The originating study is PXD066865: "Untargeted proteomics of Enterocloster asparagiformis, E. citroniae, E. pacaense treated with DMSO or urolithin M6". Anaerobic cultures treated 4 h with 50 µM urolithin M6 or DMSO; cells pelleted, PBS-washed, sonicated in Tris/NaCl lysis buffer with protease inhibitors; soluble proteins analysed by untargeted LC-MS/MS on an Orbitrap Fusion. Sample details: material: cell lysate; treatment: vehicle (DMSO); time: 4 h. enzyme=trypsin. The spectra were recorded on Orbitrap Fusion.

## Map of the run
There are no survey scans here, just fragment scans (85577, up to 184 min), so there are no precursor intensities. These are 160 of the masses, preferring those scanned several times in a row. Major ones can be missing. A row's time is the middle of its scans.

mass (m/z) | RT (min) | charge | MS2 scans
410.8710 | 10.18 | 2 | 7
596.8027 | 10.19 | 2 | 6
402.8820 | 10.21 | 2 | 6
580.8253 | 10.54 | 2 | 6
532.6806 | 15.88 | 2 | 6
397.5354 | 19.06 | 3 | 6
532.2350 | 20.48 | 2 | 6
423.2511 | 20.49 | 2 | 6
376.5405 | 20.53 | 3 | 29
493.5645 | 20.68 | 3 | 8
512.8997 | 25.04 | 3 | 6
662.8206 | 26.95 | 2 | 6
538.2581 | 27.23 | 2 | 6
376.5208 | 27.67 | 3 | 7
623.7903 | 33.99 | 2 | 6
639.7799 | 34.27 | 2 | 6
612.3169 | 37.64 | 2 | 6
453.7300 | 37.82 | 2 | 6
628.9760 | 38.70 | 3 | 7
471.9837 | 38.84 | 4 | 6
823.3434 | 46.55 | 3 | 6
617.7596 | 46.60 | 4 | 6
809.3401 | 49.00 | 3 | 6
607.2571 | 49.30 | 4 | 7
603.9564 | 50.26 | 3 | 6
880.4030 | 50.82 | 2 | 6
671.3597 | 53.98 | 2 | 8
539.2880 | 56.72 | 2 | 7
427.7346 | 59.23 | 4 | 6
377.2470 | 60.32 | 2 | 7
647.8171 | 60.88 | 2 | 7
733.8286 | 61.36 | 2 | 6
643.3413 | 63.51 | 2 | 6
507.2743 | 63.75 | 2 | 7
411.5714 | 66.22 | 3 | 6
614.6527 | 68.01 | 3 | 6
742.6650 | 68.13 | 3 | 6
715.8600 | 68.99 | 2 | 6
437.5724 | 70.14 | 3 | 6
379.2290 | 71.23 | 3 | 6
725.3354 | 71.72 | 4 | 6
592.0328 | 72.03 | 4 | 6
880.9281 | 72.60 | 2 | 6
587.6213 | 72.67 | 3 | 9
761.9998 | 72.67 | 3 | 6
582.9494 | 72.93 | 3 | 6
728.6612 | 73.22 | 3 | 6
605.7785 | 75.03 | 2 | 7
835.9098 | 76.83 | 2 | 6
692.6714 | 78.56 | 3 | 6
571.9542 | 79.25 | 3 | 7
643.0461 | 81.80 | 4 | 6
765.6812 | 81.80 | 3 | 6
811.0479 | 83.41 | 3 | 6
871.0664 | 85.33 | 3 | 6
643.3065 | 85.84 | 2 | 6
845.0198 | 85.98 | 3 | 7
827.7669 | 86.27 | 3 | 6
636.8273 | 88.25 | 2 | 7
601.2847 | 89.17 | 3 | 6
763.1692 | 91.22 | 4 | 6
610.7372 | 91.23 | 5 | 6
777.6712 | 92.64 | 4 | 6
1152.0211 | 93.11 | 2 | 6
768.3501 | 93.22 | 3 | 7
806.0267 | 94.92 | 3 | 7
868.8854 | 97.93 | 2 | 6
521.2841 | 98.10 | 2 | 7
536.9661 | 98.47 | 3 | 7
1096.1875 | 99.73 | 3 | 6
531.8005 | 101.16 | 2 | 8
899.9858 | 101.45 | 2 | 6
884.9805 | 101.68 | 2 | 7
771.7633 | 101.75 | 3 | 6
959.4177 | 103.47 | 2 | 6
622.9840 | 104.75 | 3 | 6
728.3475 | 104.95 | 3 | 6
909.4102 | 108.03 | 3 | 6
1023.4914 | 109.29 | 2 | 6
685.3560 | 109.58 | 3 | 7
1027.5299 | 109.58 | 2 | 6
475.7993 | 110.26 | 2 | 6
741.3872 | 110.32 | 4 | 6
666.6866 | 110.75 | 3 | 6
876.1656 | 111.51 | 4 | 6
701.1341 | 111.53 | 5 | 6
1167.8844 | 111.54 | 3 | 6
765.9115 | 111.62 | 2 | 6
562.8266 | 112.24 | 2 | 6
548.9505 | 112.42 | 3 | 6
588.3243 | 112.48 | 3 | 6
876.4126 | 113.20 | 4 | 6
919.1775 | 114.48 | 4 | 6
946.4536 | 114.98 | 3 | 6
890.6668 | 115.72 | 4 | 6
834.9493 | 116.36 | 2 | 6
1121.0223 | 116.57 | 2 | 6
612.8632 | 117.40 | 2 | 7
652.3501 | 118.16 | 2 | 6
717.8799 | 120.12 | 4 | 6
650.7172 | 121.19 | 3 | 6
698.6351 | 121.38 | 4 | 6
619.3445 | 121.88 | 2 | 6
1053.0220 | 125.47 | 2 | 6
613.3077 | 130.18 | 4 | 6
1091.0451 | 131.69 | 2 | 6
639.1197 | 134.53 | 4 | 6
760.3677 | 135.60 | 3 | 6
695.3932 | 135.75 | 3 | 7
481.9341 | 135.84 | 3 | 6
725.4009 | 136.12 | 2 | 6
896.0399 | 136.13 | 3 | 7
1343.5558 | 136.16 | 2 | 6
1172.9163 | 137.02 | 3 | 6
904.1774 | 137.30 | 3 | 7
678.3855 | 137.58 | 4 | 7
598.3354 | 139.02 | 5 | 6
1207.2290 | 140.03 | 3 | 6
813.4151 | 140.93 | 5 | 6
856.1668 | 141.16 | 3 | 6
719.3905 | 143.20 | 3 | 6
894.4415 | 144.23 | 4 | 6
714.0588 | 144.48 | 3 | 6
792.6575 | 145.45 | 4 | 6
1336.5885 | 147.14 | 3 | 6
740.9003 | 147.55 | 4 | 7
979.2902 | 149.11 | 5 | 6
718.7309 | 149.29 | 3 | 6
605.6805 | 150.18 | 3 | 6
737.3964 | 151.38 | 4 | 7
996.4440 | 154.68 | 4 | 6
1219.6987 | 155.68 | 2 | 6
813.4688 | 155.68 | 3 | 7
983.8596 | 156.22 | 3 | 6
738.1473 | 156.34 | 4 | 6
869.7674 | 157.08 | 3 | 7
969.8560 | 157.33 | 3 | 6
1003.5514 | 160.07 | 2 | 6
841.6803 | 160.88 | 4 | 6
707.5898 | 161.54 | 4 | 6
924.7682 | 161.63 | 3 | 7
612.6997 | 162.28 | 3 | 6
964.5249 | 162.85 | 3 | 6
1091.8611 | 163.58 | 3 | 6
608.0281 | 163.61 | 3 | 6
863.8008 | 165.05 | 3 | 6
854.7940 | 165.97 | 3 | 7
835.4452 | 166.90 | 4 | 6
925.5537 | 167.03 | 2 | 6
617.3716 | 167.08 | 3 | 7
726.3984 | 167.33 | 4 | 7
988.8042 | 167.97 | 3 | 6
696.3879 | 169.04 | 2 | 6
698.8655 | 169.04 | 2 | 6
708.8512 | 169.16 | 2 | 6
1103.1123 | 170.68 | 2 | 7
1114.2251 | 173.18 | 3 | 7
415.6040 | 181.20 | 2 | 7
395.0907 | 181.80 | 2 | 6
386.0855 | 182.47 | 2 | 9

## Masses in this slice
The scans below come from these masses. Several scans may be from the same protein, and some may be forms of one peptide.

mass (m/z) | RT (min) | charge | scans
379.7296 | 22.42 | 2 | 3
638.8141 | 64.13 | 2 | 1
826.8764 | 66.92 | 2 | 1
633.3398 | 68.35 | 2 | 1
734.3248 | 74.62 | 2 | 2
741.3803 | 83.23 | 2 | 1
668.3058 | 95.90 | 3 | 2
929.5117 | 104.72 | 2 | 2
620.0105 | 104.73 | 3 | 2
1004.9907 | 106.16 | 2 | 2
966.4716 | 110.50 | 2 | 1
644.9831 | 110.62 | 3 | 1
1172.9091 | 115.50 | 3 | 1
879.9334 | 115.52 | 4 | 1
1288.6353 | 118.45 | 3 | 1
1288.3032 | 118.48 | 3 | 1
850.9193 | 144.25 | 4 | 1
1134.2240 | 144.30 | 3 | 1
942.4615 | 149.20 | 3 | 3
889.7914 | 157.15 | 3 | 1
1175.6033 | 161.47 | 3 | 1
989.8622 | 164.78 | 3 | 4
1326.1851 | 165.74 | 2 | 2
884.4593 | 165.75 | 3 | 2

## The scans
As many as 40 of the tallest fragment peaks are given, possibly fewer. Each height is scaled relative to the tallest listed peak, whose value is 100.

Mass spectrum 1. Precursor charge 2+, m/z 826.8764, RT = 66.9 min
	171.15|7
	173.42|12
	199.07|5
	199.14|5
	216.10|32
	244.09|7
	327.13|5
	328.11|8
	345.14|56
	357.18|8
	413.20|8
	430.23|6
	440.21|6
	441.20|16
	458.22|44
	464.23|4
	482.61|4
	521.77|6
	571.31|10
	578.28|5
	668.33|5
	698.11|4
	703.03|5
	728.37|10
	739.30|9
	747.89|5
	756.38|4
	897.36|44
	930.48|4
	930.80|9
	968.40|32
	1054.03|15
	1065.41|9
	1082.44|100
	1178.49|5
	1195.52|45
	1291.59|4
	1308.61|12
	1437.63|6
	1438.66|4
Candidates, best first:
* TNELINAASC[+58.0055]NSETK (90%)
From: Molecular chaperone Hsp90 (WMQ36_28785, A0ABV1DF36, Enterocloster hominis)
Assigned peaks: 199.07 b2-NH3, 216.10 b2, 244.09 NE internal, 327.13 b3-H2O, 328.11 b3-NH3, 345.14 b3, 357.18 NEL internal, 430.23 a4, 440.21 b4-H2O, 441.20 b4-NH3, 458.22 b4, 464.23 y4, 571.31 b5, 578.28 y5, 668.33 b6-NH3, 739.30 y6, 756.38 b7, 897.36 y8, 968.40 y9, 1065.41 y10-NH3, 1082.44 y10, 1178.49 y11-NH3, 1195.52 y11, 1291.59 y12-NH3, 1308.61 y12

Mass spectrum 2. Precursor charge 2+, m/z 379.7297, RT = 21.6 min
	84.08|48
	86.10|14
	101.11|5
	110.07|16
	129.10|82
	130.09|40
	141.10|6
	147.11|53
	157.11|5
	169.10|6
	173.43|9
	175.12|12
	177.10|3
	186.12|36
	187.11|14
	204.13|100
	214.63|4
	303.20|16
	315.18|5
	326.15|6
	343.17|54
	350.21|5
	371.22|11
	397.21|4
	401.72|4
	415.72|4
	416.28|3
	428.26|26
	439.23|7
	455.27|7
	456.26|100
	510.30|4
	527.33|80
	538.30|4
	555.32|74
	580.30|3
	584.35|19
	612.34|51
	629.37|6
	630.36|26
Candidates, best first:
* RGEIVGK (99%)
From: Thioredoxin (trxA, A0A3E2VS38, Enterocloster citroniae)
Assigned peaks: 84.08 imm K-NH3, 86.10 imm L/I, 101.11 imm K, 129.10 y1-H2O, 130.09 y1-NH3, 147.11 y1, 186.12 y2-H2O, 187.11 y2-NH3, 204.13 y2, 303.20 y3, 315.18 a3, 326.15 b3-NH3, 343.17 b3, 371.22 parent-NH3++, 416.28 y4, 428.26 a4, 439.23 b4-NH3, 456.26 b4, 527.33 a5, 538.30 b5-NH3, 555.32 b5, 584.35 a6, 612.34 b6

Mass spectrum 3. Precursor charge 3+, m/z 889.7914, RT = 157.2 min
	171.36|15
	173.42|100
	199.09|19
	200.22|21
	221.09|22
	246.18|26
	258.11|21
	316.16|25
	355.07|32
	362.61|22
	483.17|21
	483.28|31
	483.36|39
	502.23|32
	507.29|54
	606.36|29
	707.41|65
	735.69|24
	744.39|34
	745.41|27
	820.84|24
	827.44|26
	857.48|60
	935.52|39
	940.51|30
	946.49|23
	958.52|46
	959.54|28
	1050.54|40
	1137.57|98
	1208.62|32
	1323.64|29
Candidates, best first:
* LAEGLM(ox)LLTPFAADASDDLTVNFVK (99%)
From: ABC transporter substrate-binding protein (ABID13_001544, A0A3E2VFW0, Enterocloster citroniae)
Assigned peaks: 246.18 y2, 258.11 AEG internal, 316.16 PFA internal, 502.23 PFAAD internal, 507.29 y4, 606.36 y5, 707.41 y6, 744.39 b7, 857.48 b8, 935.52 y8, 940.51 b9-H2O, 958.52 b9, 1050.54 y9, 1137.57 y10, 1208.62 y11, 1323.64 y12

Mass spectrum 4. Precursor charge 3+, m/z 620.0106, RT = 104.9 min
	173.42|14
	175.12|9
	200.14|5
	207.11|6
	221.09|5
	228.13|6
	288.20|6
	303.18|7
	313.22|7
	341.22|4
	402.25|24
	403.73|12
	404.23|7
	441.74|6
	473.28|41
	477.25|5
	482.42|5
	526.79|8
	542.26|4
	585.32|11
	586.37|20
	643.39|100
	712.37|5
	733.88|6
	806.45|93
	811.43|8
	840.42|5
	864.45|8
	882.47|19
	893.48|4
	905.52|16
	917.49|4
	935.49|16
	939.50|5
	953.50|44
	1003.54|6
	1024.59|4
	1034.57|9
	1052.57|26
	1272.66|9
Candidates, best first:
* IGGIGPTTGGAAVYGLAVQR (99%)
From: ABC transporter substrate-binding protein (ABID13_001544, A0A3E2VFW0, Enterocloster citroniae)
Assigned peaks: 175.12 y1, 200.14 a3, 221.09 YG internal, 228.13 b3, 303.18 y2, 313.22 a4, 341.22 b4, 402.25 y3, 403.73 y7++, 473.28 y4, 586.37 y5, 643.39 y6, 806.45 y7, 811.43 b10, 882.47 b11, 905.52 y8, 935.49 b12-H2O, 953.50 b12, 1034.57 b13-H2O, 1052.57 b13, 1272.66 b15

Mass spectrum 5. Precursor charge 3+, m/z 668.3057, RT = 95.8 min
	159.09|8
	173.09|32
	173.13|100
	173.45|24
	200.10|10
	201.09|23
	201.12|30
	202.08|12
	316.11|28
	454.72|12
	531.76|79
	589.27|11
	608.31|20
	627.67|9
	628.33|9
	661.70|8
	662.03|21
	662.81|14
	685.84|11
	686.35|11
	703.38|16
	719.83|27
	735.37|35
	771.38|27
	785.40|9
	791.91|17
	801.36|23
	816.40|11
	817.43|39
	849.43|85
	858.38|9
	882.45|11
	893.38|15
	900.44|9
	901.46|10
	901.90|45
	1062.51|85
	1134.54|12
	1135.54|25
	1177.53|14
Candidates, best first:
* SISNYNFDPGHYSAGFAR (99%)
From: AP endonuclease, family 2 (CLOSTASPAR_02058, C0CYI2, [Clostridium] asparagiforme)
Assigned peaks: 173.13 a2, 201.12 b2, 202.08 SN internal, 454.72 y8++, 531.76 y10++, 589.27 y11++, 608.31 y6, 662.81 y12++, 719.83 y13++, 771.38 y7, 801.36 y14++, 858.38 y15++, 893.38 y16-NH3++, 901.90 y16++, 1062.51 y10, 1177.53 y11

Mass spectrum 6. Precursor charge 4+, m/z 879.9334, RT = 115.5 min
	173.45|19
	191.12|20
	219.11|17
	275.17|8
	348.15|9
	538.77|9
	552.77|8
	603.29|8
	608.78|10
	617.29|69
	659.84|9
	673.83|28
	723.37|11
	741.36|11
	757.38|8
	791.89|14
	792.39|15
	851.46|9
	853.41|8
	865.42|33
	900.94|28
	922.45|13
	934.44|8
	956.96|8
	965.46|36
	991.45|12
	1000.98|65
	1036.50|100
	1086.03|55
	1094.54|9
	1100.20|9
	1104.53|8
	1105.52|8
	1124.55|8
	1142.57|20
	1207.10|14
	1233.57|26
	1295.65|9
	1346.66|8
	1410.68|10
Candidates, best first:
* FAEESKNQGLEIVAAEAFTADSNKDFSTQLQK (99%)
From: ABC transporter substrate-binding protein (ABID13_001544, A0A3E2VFW0, Enterocloster citroniae)
Assigned peaks: 191.12 a2, 219.11 b2, 275.17 y2, 348.15 b3, 552.77 b10++, 608.78 b11-NH3++, 617.29 b11++, 673.83 b12++, 723.37 b13++, 741.36 y13++, 791.89 y14++, 792.39 y14++ 13C, 851.46 y7, 865.42 y15++, 900.94 y16++, 965.46 y17++, 991.45 b9, 1000.98 y18++, 1036.50 y19++, 1086.03 y20++, 1100.20 y30+++, 1104.53 b10, 1142.57 y21++, 1207.10 y22++, 1233.57 b11, 1295.65 y11, 1346.66 b12, 1410.68 y12

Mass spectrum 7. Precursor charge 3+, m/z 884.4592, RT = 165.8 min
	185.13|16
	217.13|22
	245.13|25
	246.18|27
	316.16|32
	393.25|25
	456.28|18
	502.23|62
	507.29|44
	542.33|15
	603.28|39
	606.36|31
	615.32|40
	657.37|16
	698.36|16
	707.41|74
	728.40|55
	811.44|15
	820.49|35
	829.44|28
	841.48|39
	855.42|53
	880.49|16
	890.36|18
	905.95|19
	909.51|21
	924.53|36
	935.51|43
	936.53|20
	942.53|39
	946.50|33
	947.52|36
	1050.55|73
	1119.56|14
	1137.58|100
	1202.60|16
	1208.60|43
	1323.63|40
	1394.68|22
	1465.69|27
Against scan 3, this peptide measures about 16.00 Da lighter. Recurring here: scan 3's y4, y5, y6, y8, y9, y10, y11 and y12. Shifted by that mass: that scan's b7 to 728.40, b8 to 841.48, b9 to 942.53.
Candidates, best first:
* LAEGLMLLTPFAADASDDLTVNFVK (98%)
From: ABC transporter substrate-binding protein (ABID13_001544, A0A3E2VFW0, Enterocloster citroniae)
Assigned peaks: 185.13 b2, 217.13 PF-CO internal, 245.13 PF internal, 246.18 y2, 316.16 PFA internal, 393.25 y3, 502.23 PFAAD internal, 507.29 y4, 606.36 y5, 615.32 b6, 707.41 y6, 728.40 b7, 820.49 y7, 841.48 b8, 855.42 y16++, 905.95 y17++, 924.53 b9-H2O, 935.51 y8, 942.53 b9, 1050.55 y9, 1119.56 y10-H2O, 1137.58 y10, 1208.60 y11, 1323.63 y12, 1394.68 y13, 1465.69 y14

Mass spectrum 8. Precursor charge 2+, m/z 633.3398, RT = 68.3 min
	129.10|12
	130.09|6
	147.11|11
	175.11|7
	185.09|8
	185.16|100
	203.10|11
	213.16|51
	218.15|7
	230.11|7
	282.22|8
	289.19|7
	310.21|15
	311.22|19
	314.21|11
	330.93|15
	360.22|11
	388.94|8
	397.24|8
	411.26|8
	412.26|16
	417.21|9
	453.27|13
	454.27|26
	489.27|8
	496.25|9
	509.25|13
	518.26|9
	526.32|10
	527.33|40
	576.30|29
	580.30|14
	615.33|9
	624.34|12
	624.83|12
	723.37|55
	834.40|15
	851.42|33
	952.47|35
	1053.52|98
Candidates, best first:
* LVTTQFSEAAAK (99%)
From: Resolvase/invertase-type recombinase catalytic domain-containing protein (GPL26_25620, A0AA41FKN1, Enterocloster citroniae)
Assigned peaks: 129.10 y1-H2O, 130.09 y1-NH3, 147.11 y1, 175.11 TT-CO internal, 185.09 TT-H2O internal, 185.16 a2, 203.10 TT internal, 213.16 b2, 218.15 y2, 230.11 TQ internal, 289.19 y3, 314.21 b3, 360.22 y4, 397.24 b4-H2O, 417.21 y8-H2O++, 489.27 y5, 518.26 y10-H2O++, 576.30 y6, 624.34 parent-H2O++, 624.83 parent-H2O++ 13C, 723.37 y7, 834.40 y8-NH3, 851.42 y8, 952.47 y9, 1053.52 y10

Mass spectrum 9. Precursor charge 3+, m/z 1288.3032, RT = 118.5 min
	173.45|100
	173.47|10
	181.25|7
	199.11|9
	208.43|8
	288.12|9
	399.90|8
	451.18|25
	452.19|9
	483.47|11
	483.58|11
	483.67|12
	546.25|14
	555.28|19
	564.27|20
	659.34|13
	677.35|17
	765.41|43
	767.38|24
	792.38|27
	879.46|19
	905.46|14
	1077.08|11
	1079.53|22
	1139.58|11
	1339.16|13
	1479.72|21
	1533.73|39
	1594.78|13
Candidates, best first:
* TADYIIDIGPEGGDKGGTVIAQGTPEEVAENPISYTGK (90%)
From: UvrABC system protein A (CLOSTASPAR_04838, C0D6E1, [Clostridium] asparagiforme)
Assigned peaks: 199.11 TP internal, 288.12 b3, 451.18 b4, 546.25 b5-H2O, 555.28 y5, 564.27 b5, 659.34 b6-H2O, 677.35 b6, 765.41 y7, 767.38 y14++, 792.38 b7, 879.46 y8, 905.46 b8, 1079.53 y10, 1479.72 y30++, 1533.73 y14

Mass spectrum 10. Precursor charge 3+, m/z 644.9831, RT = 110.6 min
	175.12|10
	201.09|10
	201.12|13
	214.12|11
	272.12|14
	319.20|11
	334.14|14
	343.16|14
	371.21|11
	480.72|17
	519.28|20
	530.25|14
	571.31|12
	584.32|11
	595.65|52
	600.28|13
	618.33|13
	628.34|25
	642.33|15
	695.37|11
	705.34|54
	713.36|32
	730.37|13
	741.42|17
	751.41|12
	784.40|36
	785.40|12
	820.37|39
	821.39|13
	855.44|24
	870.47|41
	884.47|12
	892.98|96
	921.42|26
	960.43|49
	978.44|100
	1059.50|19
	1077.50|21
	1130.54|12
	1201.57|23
Candidates, best first:
* AAAEAWLAAVGTDGEAEATK as its M+1 isotope (99%)
From: Molecular chaperone Hsp90 (WMQ36_28785, A0ABV1DF36, Enterocloster hominis)
Assigned peaks: 201.09 AE internal, 214.12 b3, 272.12 AAE internal, 319.20 y3, 343.16 b4, 371.21 AWL internal, 480.72 y10-H2O++, 519.28 y5, 530.25 y11-H2O++, 600.28 b6, 705.34 y7, 713.36 b7, 784.40 b8, 820.37 y8, 855.44 b9, 921.42 y9, 960.43 y10-H2O, 978.44 y10, 1059.50 y11-H2O, 1077.50 y11, 1130.54 y12-H2O, 1201.57 y13-H2O

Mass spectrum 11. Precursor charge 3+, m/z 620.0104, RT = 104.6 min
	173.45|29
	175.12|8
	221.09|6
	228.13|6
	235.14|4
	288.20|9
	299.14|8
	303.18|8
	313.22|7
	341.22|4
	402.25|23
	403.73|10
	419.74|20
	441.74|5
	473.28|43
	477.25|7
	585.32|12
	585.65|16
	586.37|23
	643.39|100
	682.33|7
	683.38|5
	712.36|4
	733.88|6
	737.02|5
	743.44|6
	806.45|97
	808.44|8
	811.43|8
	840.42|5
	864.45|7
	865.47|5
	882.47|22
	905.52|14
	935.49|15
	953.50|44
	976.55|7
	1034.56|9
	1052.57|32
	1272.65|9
The same precursor as scan 4 and at about the same time. Shared peaks include that scan's y2, y3, y4, y5, y6, y7, y7++ and y8.
Candidates, best first:
* IGGIGPTTGGAAVYGLAVQR (99%)
From: ABC transporter substrate-binding protein (ABID13_001544, A0A3E2VFW0, Enterocloster citroniae)
Assigned peaks: 175.12 y1, 221.09 YG internal, 228.13 b3, 303.18 y2, 313.22 a4, 341.22 b4, 402.25 y3, 403.73 y7++, 473.28 y4, 586.37 y5, 643.39 y6, 806.45 y7, 811.43 b10, 882.47 b11, 905.52 y8, 935.49 b12-H2O, 953.50 b12, 976.55 y9, 1034.56 b13-H2O, 1052.57 b13, 1272.65 b15

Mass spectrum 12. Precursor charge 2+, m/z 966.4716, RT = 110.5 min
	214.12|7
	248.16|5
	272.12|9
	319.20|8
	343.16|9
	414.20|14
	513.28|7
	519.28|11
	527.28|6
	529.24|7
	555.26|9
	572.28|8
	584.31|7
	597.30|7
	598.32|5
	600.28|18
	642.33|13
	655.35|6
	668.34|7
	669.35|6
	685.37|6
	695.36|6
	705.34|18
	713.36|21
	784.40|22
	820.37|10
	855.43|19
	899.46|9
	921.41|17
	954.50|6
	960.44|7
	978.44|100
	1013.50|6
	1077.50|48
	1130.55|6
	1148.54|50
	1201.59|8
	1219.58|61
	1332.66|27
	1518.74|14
Candidates, best first:
* AAAEAWLAAVGTDGEAEATK (99%)
From: Molecular chaperone Hsp90 (WMQ36_28785, A0ABV1DF36, Enterocloster hominis)
Assigned peaks: 214.12 b3, 248.16 y2, 272.12 AAE internal, 319.20 y3, 343.16 b4, 414.20 b5, 519.28 y5, 572.28 a6, 600.28 b6, 685.37 a7, 705.34 y7, 713.36 b7, 784.40 b8, 820.37 y8, 855.43 b9, 921.41 y9, 954.50 b10, 978.44 y10, 1077.50 y11, 1148.54 y12, 1219.58 y13, 1332.66 y14, 1518.74 y15

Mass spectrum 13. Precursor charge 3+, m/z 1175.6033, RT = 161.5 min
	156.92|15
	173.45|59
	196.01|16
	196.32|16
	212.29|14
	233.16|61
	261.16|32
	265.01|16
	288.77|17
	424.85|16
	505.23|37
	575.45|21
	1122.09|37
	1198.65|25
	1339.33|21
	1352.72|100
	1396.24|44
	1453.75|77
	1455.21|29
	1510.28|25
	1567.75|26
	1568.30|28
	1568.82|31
Candidates, best first:
* FLEDIDSPNVEVILDAVNLIGPDSVSPESQRR as its M+1 isotope (60%)
* something unlisted (40%)
From: AP endonuclease, family 2 (CLOSTASPAR_02058, C0CYI2, [Clostridium] asparagiforme), if the peptide is right
Assigned peaks: 233.16 a2, 261.16 b2, 505.23 b4, 1352.72 y25++, 1396.24 y26++, 1453.75 y27++, 1510.28 y28++

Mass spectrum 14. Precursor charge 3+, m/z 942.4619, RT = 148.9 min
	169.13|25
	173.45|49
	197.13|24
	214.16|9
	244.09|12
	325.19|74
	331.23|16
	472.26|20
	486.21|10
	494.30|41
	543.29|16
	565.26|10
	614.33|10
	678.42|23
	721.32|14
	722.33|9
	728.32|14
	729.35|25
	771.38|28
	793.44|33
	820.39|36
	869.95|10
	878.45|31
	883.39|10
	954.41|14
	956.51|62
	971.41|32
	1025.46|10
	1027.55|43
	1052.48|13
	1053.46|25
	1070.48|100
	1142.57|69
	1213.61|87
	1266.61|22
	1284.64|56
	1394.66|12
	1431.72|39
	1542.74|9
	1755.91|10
Candidates, best first:
* SYKDAYNEVPVQFAADAYDAIYAIK (50%)
* SYKDAYNEVPVQFAADAYDAIYALK (50%)
Leucine and isoleucine cannot be told apart here.
From: ABC transporter substrate-binding protein (ABID13_001544, A0A3E2VFW0, Enterocloster citroniae)
Assigned peaks (top candidate): 169.13 VP-CO internal, 197.13 VP internal, 244.09 NE internal, 325.19 PVQ internal, 331.23 y3, 472.26 PVQF internal, 486.21 b8++, 494.30 y4, 543.29 PVQFA internal, 565.26 b5, 614.33 PVQFAA internal, 678.42 y6, 728.32 b6, 793.44 y7, 869.95 y16-NH3++, 878.45 y16++, 956.51 y8, 971.41 b8, 1027.55 y9, 1052.48 b9-H2O, 1053.46 b9-NH3, 1070.48 b9, 1142.57 y10, 1213.61 y11, 1266.61 b11, 1284.64 y12, 1394.66 b12, 1431.72 y13, 1542.74 y14-NH3, 1755.91 y16

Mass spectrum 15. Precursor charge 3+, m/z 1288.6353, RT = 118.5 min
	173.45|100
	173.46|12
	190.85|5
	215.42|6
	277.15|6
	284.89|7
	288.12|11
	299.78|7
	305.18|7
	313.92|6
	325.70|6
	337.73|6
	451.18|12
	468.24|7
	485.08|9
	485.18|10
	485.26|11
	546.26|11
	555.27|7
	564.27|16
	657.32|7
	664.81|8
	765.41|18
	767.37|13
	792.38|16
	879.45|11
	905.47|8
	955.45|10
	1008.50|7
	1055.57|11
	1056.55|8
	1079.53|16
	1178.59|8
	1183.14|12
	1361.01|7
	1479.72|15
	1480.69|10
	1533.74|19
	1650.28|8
Candidates, best first:
* TADYIIDIGPEGGDKGGTVIAQGTPEEVAENPISYTGK as its M+1 isotope (90%)
From: UvrABC system protein A (CLOSTASPAR_04838, C0D6E1, [Clostridium] asparagiforme)
Assigned peaks: 277.15 YI internal, 288.12 b3, 305.18 y3, 451.18 b4, 468.24 y4, 546.26 b5-H2O, 555.27 y5, 564.27 b5, 765.41 y7, 767.37 y14++, 792.38 b7, 879.45 y8, 905.47 b8, 1008.50 y9, 1079.53 y10, 1178.59 y11, 1479.72 y30++, 1533.74 y14

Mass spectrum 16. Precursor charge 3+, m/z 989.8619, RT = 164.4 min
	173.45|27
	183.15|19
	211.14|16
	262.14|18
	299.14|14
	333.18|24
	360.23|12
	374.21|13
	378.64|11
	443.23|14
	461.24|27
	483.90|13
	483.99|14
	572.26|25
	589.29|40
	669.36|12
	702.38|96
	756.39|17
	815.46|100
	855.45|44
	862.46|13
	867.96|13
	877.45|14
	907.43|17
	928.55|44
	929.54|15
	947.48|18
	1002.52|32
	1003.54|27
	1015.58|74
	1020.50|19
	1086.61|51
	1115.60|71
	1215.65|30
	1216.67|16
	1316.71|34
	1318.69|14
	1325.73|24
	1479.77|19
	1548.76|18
Candidates, best first:
* AKDAGAELVFLPIYYTEASLILQQADK (99%)
From: ABC transporter substrate-binding protein (ABID13_001544, A0A3E2VFW0, Enterocloster citroniae)
Assigned peaks: 183.15 LP-CO internal, 211.14 LP internal, 262.14 y2, 333.18 y3, 360.23 LVF internal, 374.21 PIY internal, 443.23 b5, 461.24 y4, 572.26 y5-NH3, 589.29 y5, 702.38 y6, 756.39 b8, 815.46 y7, 855.45 b9, 867.96 b16-H2O++, 928.55 y8, 1002.52 b10, 1015.58 y9, 1020.50 b19++, 1086.61 y10, 1115.60 b11, 1215.65 y11, 1316.71 y12, 1318.69 y24-NH3++, 1325.73 b13, 1479.77 y13

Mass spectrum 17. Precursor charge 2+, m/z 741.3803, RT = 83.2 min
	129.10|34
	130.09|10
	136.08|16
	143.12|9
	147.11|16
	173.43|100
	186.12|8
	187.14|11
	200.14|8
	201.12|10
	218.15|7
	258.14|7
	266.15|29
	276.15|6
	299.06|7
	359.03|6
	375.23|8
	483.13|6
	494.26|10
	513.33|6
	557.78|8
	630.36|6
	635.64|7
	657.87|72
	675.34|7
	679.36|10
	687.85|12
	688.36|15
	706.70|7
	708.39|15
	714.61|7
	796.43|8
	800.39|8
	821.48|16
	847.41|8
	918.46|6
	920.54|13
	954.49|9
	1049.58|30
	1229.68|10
Candidates, best first:
* (ac)-M(ox)DKEVLSFVVEK (95%)
From: Molecular chaperone Hsp90 (WMQ36_28785, A0ABV1DF36, Enterocloster hominis)
Assigned peaks: 129.10 y1-H2O, 130.09 y1-NH3, 147.11 y1, 258.14 y2-H2O, 276.15 y2, 375.23 y3, 708.39 y6, 821.48 y7, 920.54 y8, 1049.58 y9

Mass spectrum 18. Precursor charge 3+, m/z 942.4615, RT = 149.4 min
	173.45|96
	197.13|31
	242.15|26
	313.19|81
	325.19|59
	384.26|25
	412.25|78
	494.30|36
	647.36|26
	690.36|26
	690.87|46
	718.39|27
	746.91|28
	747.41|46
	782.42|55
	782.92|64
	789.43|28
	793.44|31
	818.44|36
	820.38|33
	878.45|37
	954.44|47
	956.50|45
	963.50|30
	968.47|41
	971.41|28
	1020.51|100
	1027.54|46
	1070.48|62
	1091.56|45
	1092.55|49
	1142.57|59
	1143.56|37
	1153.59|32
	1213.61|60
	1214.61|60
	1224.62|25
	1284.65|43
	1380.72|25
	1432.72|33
Candidates, best first:
* SYKDAYNEVPVQFAADAYDAIYAIK (45%)
* SYKDAYNEVPVQFAADAYDAIYALK (45%)
Leucine and isoleucine cannot be told apart here.
From: ABC transporter substrate-binding protein (ABID13_001544, A0A3E2VFW0, Enterocloster citroniae)
Assigned peaks (top candidate): 325.19 PVQ internal, 494.30 y4, 793.44 y7, 878.45 y16++, 956.50 y8, 971.41 b8, 1027.54 y9, 1070.48 b9, 1142.57 y10, 1213.61 y11, 1214.61 y11 13C, 1284.65 y12

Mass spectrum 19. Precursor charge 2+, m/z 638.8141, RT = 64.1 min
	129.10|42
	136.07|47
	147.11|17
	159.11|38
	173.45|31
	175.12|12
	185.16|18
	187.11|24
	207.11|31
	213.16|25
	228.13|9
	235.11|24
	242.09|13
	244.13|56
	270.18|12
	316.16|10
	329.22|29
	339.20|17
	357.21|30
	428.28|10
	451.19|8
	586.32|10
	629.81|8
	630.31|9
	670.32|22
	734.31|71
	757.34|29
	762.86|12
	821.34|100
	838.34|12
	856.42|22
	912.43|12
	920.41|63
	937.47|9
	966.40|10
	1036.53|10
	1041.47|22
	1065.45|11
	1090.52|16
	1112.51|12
Candidates, best first:
* SVGLVSPADM(ox)ER (99%)
From: Thioredoxin (trxA, A0A3E2VS38, Enterocloster citroniae)
Assigned peaks: 159.11 a2, 175.12 y1, 185.16 LV-CO internal, 187.11 b2, 213.16 LV internal, 244.13 b3, 270.18 VGL internal, 329.22 a4, 339.20 b4-H2O, 357.21 b4, 451.19 y3, 629.81 parent-H2O++, 630.31 parent-H2O++ 13C, 670.32 y6-CH4SO, 734.31 y6, 757.34 y7-CH4SO, 821.34 y7, 920.41 y8, 1090.52 y10

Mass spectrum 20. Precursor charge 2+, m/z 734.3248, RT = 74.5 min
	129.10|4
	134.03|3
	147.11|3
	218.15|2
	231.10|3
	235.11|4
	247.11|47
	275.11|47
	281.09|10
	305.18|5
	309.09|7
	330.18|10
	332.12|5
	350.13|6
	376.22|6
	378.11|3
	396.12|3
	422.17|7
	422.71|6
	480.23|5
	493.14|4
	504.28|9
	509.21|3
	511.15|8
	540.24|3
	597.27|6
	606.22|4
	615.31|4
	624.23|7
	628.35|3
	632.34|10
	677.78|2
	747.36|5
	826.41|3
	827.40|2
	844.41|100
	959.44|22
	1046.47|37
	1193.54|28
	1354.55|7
Candidates, best first:
* IC[+58.0055]FSDPDQGAASAK (90%)
From: ABC transporter substrate-binding protein (ABID13_001544, A0A3E2VFW0, Enterocloster citroniae)
Assigned peaks: 129.10 y1-H2O, 147.11 y1, 218.15 y2, 235.11 FS internal, 247.11 a2, 275.11 b2, 281.09 C[+58.0055]F-CO internal, 305.18 y3, 309.09 C[+58.0055]F internal, 332.12 FSD-H2O internal, 350.13 FSD internal, 376.22 y4, 378.11 C[+58.0055]FS-H2O internal, 396.12 C[+58.0055]FS internal, 422.17 b3, 422.71 y9++, 480.23 y10++, 504.28 y6, 509.21 b4, 511.15 C[+58.0055]FSD internal, 540.24 PDQGAA internal, 597.27 y12++, 606.22 b5-H2O, 615.31 y7-NH3, 624.23 b5, 632.34 y7, 677.78 y13++, 747.36 y8, 826.41 y9-H2O, 844.41 y9, 959.44 y10, 1046.47 y11, 1193.54 y12, 1354.55 y13

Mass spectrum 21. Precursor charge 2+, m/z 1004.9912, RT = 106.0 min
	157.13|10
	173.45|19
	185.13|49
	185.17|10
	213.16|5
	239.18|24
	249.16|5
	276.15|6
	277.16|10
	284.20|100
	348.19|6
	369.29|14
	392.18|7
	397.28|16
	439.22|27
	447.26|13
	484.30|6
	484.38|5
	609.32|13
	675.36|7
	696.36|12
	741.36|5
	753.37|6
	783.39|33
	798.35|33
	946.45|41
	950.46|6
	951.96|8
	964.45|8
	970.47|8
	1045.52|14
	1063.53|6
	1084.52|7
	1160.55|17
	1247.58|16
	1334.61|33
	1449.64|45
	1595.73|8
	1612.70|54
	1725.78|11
Candidates, best first:
* IAVIYDSSDVYSSGIYEK (99%)
From: ABC transporter substrate-binding protein (ABID13_001544, A0A3E2VFW0, Enterocloster citroniae)
Assigned peaks: 157.13 a2, 185.13 b2, 185.17 VI-CO internal, 213.16 VI internal, 249.16 IY-CO internal, 276.15 y2, 277.16 IY internal, 284.20 b3, 369.29 a4, 392.18 IYD internal, 397.28 b4, 439.22 y3, 447.26 AVIY internal, 609.32 y5, 675.36 b6, 696.36 y6, 783.39 y7, 798.35 y14-NH3++, 946.45 y8, 964.45 b9, 1045.52 y9, 1063.53 b10, 1160.55 y10, 1247.58 y11, 1334.61 y12, 1449.64 y13, 1612.70 y14, 1725.78 y15

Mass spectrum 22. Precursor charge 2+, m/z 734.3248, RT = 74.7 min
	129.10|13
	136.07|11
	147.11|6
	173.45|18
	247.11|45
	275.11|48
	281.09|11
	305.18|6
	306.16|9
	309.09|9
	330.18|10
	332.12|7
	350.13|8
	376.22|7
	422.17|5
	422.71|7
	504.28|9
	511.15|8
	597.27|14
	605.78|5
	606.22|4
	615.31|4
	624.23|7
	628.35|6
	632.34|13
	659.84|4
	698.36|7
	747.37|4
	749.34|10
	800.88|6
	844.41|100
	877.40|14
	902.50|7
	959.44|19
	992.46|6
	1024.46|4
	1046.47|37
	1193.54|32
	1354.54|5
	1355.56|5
Same precursor as scan 20 and at about the same time. Recurring here: scan 20's y7, y8, y9, y9++, y10, y11, y12 and y12++.
Candidates, best first:
* IC[+58.0055]FSDPDQGAASAK (90%)
From: ABC transporter substrate-binding protein (ABID13_001544, A0A3E2VFW0, Enterocloster citroniae)
Assigned peaks: 129.10 y1-H2O, 147.11 y1, 247.11 a2, 275.11 b2, 281.09 C[+58.0055]F-CO internal, 305.18 y3, 309.09 C[+58.0055]F internal, 332.12 FSD-H2O internal, 350.13 FSD internal, 376.22 y4, 422.17 b3, 422.71 y9++, 504.28 y6, 511.15 C[+58.0055]FSD internal, 597.27 y12++, 606.22 b5-H2O, 615.31 y7-NH3, 624.23 b5, 632.34 y7, 747.37 y8, 844.41 y9, 959.44 y10, 1046.47 y11, 1193.54 y12

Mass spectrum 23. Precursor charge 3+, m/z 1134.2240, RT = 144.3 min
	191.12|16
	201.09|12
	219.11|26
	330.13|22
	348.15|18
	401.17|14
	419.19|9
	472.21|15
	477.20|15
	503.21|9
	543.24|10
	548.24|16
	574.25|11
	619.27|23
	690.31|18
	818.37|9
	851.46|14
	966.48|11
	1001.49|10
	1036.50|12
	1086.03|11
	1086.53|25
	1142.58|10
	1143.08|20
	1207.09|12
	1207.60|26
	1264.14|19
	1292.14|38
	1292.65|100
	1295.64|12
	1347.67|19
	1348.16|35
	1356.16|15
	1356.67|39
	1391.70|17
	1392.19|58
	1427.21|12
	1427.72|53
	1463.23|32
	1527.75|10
Candidates, best first:
* FAEEAAAQGLEIVAAEAFTADSNKDFSTQLQK (90%)
From: a variant or close relative of ABC transporter substrate-binding protein (ABID13_001544, A0A3E2VFW0, Enterocloster citroniae)
Assigned peaks: 191.12 a2, 219.11 b2, 330.13 AEE internal, 348.15 b3, 419.19 AEAF internal, 477.20 b4, 548.24 b5, 619.27 b6, 690.31 b7, 818.37 b8, 851.46 y7, 966.48 y8, 1036.50 y19++, 1086.03 y20++, 1086.53 y20++ 13C, 1142.58 y21++, 1143.08 y21++ 13C, 1207.09 y22++, 1207.60 y22++ 13C, 1292.14 y24++, 1292.65 y24++ 13C, 1295.64 y11, 1347.67 y25-NH3++, 1348.16 y25-NH3++ 13C, 1356.16 y25++, 1356.67 y25++ 13C, 1391.70 y26++, 1427.21 y27++

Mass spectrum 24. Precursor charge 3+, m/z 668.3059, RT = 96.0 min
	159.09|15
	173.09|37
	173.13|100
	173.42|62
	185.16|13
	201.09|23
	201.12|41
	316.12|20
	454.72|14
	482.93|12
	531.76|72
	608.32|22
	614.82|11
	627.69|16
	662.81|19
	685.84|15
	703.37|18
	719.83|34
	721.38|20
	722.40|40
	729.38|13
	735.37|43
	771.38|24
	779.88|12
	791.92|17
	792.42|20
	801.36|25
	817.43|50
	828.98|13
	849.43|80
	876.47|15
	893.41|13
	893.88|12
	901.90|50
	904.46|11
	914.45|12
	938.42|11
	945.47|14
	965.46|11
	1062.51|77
Same precursor as scan 5 and at about the same time. Recurring here: that scan's y7, y8++, y10, y10++, y12++, y13++, y14++ and y16++.
Candidates, best first:
* SISNYNFDPGHYSAGFAR (99%)
From: AP endonuclease, family 2 (CLOSTASPAR_02058, C0CYI2, [Clostridium] asparagiforme)
Assigned peaks: 173.13 a2, 201.12 b2, 454.72 y8++, 531.76 y10++, 608.32 y6, 662.81 y12++, 719.83 y13++, 771.38 y7, 801.36 y14++, 901.90 y16++, 965.46 y9, 1062.51 y10

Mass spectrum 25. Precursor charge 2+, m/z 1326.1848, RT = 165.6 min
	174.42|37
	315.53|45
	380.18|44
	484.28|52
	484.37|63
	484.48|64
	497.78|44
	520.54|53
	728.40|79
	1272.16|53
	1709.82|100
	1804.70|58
Candidates, best first:
* LAEGLMLLTPFAADASDDLTVNFVK (60%)
* something unlisted (40%)
From: ABC transporter substrate-binding protein (ABID13_001544, A0A3E2VFW0, Enterocloster citroniae), if the peptide is right
Assigned peaks: 484.28 b5, 728.40 b7, 1709.82 y16

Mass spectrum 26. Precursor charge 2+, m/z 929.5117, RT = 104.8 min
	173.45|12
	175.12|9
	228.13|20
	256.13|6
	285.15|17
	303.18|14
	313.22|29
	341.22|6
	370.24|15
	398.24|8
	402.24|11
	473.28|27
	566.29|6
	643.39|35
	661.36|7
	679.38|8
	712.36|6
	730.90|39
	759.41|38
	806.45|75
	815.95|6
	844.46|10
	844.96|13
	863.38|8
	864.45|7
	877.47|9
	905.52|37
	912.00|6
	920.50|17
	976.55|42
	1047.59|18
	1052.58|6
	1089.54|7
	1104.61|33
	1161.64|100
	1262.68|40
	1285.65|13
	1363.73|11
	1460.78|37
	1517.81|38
The same neutral mass as scan 11, in a different charge state and at about the same time. The peaks in common include that scan's y1, y2, y3, y4, y6, y7, y8 and y9.
Candidates, best first:
* IGGIGPTTGGAAVYGLAVQR (99%)
From: ABC transporter substrate-binding protein (ABID13_001544, A0A3E2VFW0, Enterocloster citroniae)
Assigned peaks: 175.12 y1, 228.13 b3, 256.13 GPT internal, 285.15 GGIG internal, 303.18 y2, 313.22 a4, 341.22 b4, 370.24 a5, 398.24 b5, 402.24 y3, 473.28 y4, 643.39 y6, 679.38 b8-H2O, 730.90 y15++, 759.41 y16++, 806.45 y7, 815.95 y17++, 844.46 y18++, 844.96 y18++ 13C, 864.45 b11-H2O, 905.52 y8, 920.50 parent-H2O++, 976.55 y9, 1047.59 y10, 1052.58 b13, 1104.61 y11, 1161.64 y12, 1262.68 y13, 1363.73 y14, 1460.78 y15, 1517.81 y16

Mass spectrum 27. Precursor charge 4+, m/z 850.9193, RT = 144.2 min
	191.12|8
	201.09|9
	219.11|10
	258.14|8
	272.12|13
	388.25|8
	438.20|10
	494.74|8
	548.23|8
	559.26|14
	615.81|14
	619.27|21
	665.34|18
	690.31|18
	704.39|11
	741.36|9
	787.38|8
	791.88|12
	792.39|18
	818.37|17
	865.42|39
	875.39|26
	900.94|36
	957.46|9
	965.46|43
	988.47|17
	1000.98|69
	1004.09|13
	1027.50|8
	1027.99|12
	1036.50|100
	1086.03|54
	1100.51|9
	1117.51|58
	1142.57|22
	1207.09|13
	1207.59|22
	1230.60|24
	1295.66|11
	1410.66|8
Same neutral mass as scan 23, in a different charge state and at about the same time. The peaks in common include scan 23's b6, b7, b8, y11, y19++, y20++, y21++ and y22++.
Candidates, best first:
* FAEEAAAQGLEIVAAEAFTADSNKDFSTQLQK (99%)
From: a variant or close relative of ABC transporter substrate-binding protein (ABID13_001544, A0A3E2VFW0, Enterocloster citroniae)
Assigned peaks: 191.12 a2, 201.09 AE internal, 219.11 b2, 258.14 y2-NH3, 272.12 EAA internal, 388.25 y3, 548.23 b5, 619.27 b6, 690.31 b7, 704.39 y6, 741.36 y13++, 791.88 y14++, 792.39 y14++ 13C, 818.37 b8, 865.42 y15++, 875.39 b9, 900.94 y16++, 965.46 y17++, 988.47 b10, 1000.98 y18++, 1027.50 y19-H2O++, 1027.99 y19-NH3++, 1036.50 y19++, 1086.03 y20++, 1117.51 b11, 1142.57 y21++, 1207.09 y22++, 1207.59 y22++ 13C, 1230.60 b12, 1295.66 y11

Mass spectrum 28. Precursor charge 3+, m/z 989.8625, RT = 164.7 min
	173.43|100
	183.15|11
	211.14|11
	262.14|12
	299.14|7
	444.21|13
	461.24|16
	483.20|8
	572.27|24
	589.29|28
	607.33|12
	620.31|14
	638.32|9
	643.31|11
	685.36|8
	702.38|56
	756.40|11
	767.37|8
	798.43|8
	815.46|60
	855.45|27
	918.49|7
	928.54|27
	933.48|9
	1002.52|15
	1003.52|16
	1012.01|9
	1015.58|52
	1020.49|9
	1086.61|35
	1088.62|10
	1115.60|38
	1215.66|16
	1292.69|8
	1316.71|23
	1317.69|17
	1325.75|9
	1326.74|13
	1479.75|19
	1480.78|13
Same precursor as scan 16 and at about the same time. Shared peaks include scan 16's y6, y7, y8, y9, y10, y11, y12 and y13.
Candidates, best first:
* AKDAGAELVFLPIYYTEASLILQQADK (99%)
From: ABC transporter substrate-binding protein (ABID13_001544, A0A3E2VFW0, Enterocloster citroniae)
Assigned peaks: 183.15 LP-CO internal, 211.14 LP internal, 262.14 y2, 444.21 y4-NH3, 461.24 y4, 572.27 y5-NH3, 589.29 y5, 638.32 PIYYT internal, 643.31 b7, 702.38 y6, 756.40 b8, 798.43 y7-NH3, 815.46 y7, 855.45 b9, 918.49 y16-NH3++, 928.54 y8, 1002.52 b10, 1003.52 b10 13C, 1012.01 b19-NH3++, 1015.58 y9, 1086.61 y10, 1115.60 b11, 1215.66 y11, 1316.71 y12, 1325.75 b13, 1479.75 y13

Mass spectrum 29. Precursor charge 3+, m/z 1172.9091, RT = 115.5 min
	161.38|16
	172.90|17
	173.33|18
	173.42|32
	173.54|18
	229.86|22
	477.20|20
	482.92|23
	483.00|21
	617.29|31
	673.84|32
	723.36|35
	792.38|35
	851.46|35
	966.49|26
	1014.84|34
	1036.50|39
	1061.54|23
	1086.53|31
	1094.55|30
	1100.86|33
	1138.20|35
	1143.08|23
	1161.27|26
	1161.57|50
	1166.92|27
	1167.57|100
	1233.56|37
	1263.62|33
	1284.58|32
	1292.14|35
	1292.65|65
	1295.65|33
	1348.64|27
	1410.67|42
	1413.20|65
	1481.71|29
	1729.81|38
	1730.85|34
Same neutral mass as scan 6, at another charge and at about the same time. Recurring here: that scan's b11, b11++, b12++, b13++, y7, y11, y12 and y19++.
Candidates, best first:
* FAEESKNQGLEIVAAEAFTADSNKDFSTQLQK (90%)
From: ABC transporter substrate-binding protein (ABID13_001544, A0A3E2VFW0, Enterocloster citroniae)
Assigned peaks: 477.20 b4, 617.29 b11++, 673.84 b12++, 723.36 b13++, 851.46 y7, 966.49 y8, 1036.50 y19++, 1086.53 b10-H2O, 1166.92 parent-H2O+++, 1233.56 b11, 1263.62 y23++, 1292.14 y24++, 1292.65 y24++ 13C, 1295.65 y11, 1410.67 y12, 1413.20 y26++, 1481.71 y13, 1729.81 y15

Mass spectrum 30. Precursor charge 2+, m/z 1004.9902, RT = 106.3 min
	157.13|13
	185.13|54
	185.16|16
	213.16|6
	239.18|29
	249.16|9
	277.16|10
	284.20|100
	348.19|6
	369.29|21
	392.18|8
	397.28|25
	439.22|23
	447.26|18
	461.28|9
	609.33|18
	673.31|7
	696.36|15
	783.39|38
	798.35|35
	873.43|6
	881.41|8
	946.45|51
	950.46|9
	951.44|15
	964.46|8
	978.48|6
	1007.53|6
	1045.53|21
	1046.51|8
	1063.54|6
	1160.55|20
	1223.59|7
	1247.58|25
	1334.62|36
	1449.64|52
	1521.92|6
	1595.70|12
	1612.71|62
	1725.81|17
Same precursor as scan 21 and at about the same time. Recurring here: scan 21's y7, y8, y9, y10, y11, y12, y13 and y14.
Candidates, best first:
* IAVIYDSSDVYSSGIYEK (99%)
From: ABC transporter substrate-binding protein (ABID13_001544, A0A3E2VFW0, Enterocloster citroniae)
Assigned peaks: 157.13 a2, 185.13 b2, 185.16 VI-CO internal, 213.16 VI internal, 249.16 IY-CO internal, 277.16 IY internal, 284.20 b3, 369.29 a4, 392.18 IYD internal, 397.28 b4, 439.22 y3, 447.26 AVIY internal, 609.33 y5, 696.36 y6, 783.39 y7, 798.35 y14-NH3++, 946.45 y8, 964.46 b9, 1045.53 y9, 1063.54 b10, 1160.55 y10, 1247.58 y11, 1334.62 y12, 1449.64 y13, 1612.71 y14

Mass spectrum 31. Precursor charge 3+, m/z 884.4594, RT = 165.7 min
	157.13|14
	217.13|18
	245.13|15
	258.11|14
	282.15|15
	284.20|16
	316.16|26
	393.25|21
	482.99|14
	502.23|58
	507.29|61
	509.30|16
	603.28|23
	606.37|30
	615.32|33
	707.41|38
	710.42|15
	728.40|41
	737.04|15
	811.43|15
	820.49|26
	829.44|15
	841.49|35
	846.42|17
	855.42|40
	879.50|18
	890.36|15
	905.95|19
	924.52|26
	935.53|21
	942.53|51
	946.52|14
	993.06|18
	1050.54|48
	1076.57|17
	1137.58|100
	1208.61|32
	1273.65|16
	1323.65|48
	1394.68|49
The same precursor as scan 7 and at about the same time. Recurring here: that scan's y8, y9, y10, y11, y12, y13, y16++ and y17++.
Candidates, best first:
* LAEGLMLLTPFAADASDDLTVNFVK (98%)
From: ABC transporter substrate-binding protein (ABID13_001544, A0A3E2VFW0, Enterocloster citroniae)
Assigned peaks: 157.13 a2, 217.13 PF-CO internal, 245.13 PF internal, 258.11 AEG internal, 316.16 PFA internal, 393.25 y3, 502.23 PFAAD internal, 507.29 y4, 606.37 y5, 615.32 b6, 707.41 y6, 728.40 b7, 820.49 y7, 841.49 b8, 846.42 y16-H2O++, 855.42 y16++, 905.95 y17++, 924.52 b9-H2O, 935.53 y8, 942.53 b9, 1050.54 y9, 1137.58 y10, 1208.61 y11, 1323.65 y12, 1394.68 y13

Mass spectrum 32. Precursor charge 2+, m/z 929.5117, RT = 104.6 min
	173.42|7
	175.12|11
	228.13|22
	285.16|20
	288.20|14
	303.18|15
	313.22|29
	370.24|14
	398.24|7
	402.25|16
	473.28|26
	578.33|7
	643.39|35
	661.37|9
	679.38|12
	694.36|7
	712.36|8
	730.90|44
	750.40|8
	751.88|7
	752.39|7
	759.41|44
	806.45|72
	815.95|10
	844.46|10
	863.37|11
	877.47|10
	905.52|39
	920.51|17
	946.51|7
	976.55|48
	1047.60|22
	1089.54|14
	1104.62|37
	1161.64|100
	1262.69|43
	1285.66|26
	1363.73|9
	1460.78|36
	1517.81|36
The same precursor as scan 26 and at about the same time. Recurring here: that scan's y13, y14, y15, y15++, y16, y16++, y17++ and y18++.
Candidates, best first:
* IGGIGPTTGGAAVYGLAVQR (99%)
From: ABC transporter substrate-binding protein (ABID13_001544, A0A3E2VFW0, Enterocloster citroniae)
Assigned peaks: 175.12 y1, 228.13 b3, 285.16 GGIG internal, 303.18 y2, 370.24 a5, 398.24 b5, 402.25 y3, 473.28 y4, 578.33 b7-H2O, 643.39 y6, 679.38 b8-H2O, 730.90 y15++, 750.40 y16-H2O++, 759.41 y16++, 806.45 y7, 815.95 y17++, 844.46 y18++, 905.52 y8, 920.51 parent-H2O++, 976.55 y9, 1047.60 y10, 1104.62 y11, 1161.64 y12, 1262.69 y13, 1363.73 y14, 1460.78 y15, 1517.81 y16

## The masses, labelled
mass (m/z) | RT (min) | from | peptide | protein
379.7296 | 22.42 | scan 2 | RGEIVGK | trxA
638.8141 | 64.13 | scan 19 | SVGLVSPADM(ox)ER | trxA
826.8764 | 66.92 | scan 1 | TNELINAASC[+58.0055]NSETK | Molecular chaperone Hsp90 (A0ABV1DF36)
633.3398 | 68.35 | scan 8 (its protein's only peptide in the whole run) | LVTTQFSEAAAK | Resolvase/invertase-type recombinase catalytic domain-containing protein (A0AA41FKN1) (rests on one peptide)
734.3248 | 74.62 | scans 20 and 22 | IC[+58.0055]FSDPDQGAASAK | ABC transporter substrate-binding protein (A0A3E2VFW0)
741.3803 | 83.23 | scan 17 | (ac)-M(ox)DKEVLSFVVEK | Molecular chaperone Hsp90 (A0ABV1DF36)
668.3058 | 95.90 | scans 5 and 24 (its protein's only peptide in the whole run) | SISNYNFDPGHYSAGFAR | AP endonuclease, family 2 (C0CYI2) (rests on one peptide)
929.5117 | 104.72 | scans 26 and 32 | IGGIGPTTGGAAVYGLAVQR | ABC transporter substrate-binding protein (A0A3E2VFW0)
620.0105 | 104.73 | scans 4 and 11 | IGGIGPTTGGAAVYGLAVQR | ABC transporter substrate-binding protein (A0A3E2VFW0)
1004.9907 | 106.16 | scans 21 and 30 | IAVIYDSSDVYSSGIYEK | ABC transporter substrate-binding protein (A0A3E2VFW0)
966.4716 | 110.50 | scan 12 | AAAEAWLAAVGTDGEAEATK | Molecular chaperone Hsp90 (A0ABV1DF36)
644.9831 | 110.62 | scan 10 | AAAEAWLAAVGTDGEAEATK as its M+1 isotope | Molecular chaperone Hsp90 (A0ABV1DF36)
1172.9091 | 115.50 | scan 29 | FAEESKNQGLEIVAAEAFTADSNKDFSTQLQK | ABC transporter substrate-binding protein (A0A3E2VFW0)
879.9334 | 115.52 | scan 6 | FAEESKNQGLEIVAAEAFTADSNKDFSTQLQK | ABC transporter substrate-binding protein (A0A3E2VFW0)
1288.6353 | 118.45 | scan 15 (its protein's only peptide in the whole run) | TADYIIDIGPEGGDKGGTVIAQGTPEEVAENPISYTGK as its M+1 isotope | UvrABC system protein A (C0D6E1) (rests on one peptide)
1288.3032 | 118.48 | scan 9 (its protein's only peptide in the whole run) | TADYIIDIGPEGGDKGGTVIAQGTPEEVAENPISYTGK | UvrABC system protein A (C0D6E1) (rests on one peptide)
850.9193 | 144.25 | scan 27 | FAEEAAAQGLEIVAAEAFTADSNKDFSTQLQK | a variant or close relative of ABC transporter substrate-binding protein (A0A3E2VFW0)
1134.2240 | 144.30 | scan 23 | FAEEAAAQGLEIVAAEAFTADSNKDFSTQLQK | a variant or close relative of ABC transporter substrate-binding protein (A0A3E2VFW0)
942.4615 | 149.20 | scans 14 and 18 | SYKDAYNEVPVQFAADAYDAIYAIK (I or L uncertain) | ABC transporter substrate-binding protein (A0A3E2VFW0)
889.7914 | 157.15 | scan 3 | LAEGLM(ox)LLTPFAADASDDLTVNFVK | ABC transporter substrate-binding protein (A0A3E2VFW0)
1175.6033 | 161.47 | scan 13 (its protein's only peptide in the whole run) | FLEDIDSPNVEVILDAVNLIGPDSVSPESQRR as its M+1 isotope (uncertain) | AP endonuclease, family 2 (C0CYI2), if the peptide is right (rests on one peptide)
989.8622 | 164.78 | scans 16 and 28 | AKDAGAELVFLPIYYTEASLILQQADK | ABC transporter substrate-binding protein (A0A3E2VFW0)
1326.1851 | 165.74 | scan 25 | LAEGLMLLTPFAADASDDLTVNFVK (uncertain) | ABC transporter substrate-binding protein (A0A3E2VFW0), if the peptide is right
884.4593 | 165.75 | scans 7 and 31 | LAEGLMLLTPFAADASDDLTVNFVK | ABC transporter substrate-binding protein (A0A3E2VFW0)

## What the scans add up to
- Scans 1, 10, 12 and 17: 3 peptides of Molecular chaperone Hsp90 (WMQ36_28785, A0ABV1DF36, Enterocloster hominis). These scans cover residues 1-47 of its 119 residues.
- Scans 2 and 19: 2 peptides of Thioredoxin (trxA, A0A3E2VS38, Enterocloster citroniae). These scans cover residues 81-99 of its 105 residues.
- Scans 3, 4, 6, 7, 11, 14, 16, 18, 20, 21, 22, 23, 26, 27, 28, 29, 30, 31 and 32: 8 peptides of ABC transporter substrate-binding protein (ABID13_001544, A0A3E2VFW0, Enterocloster citroniae) or of its close relatives. Scan 25 may belong here too.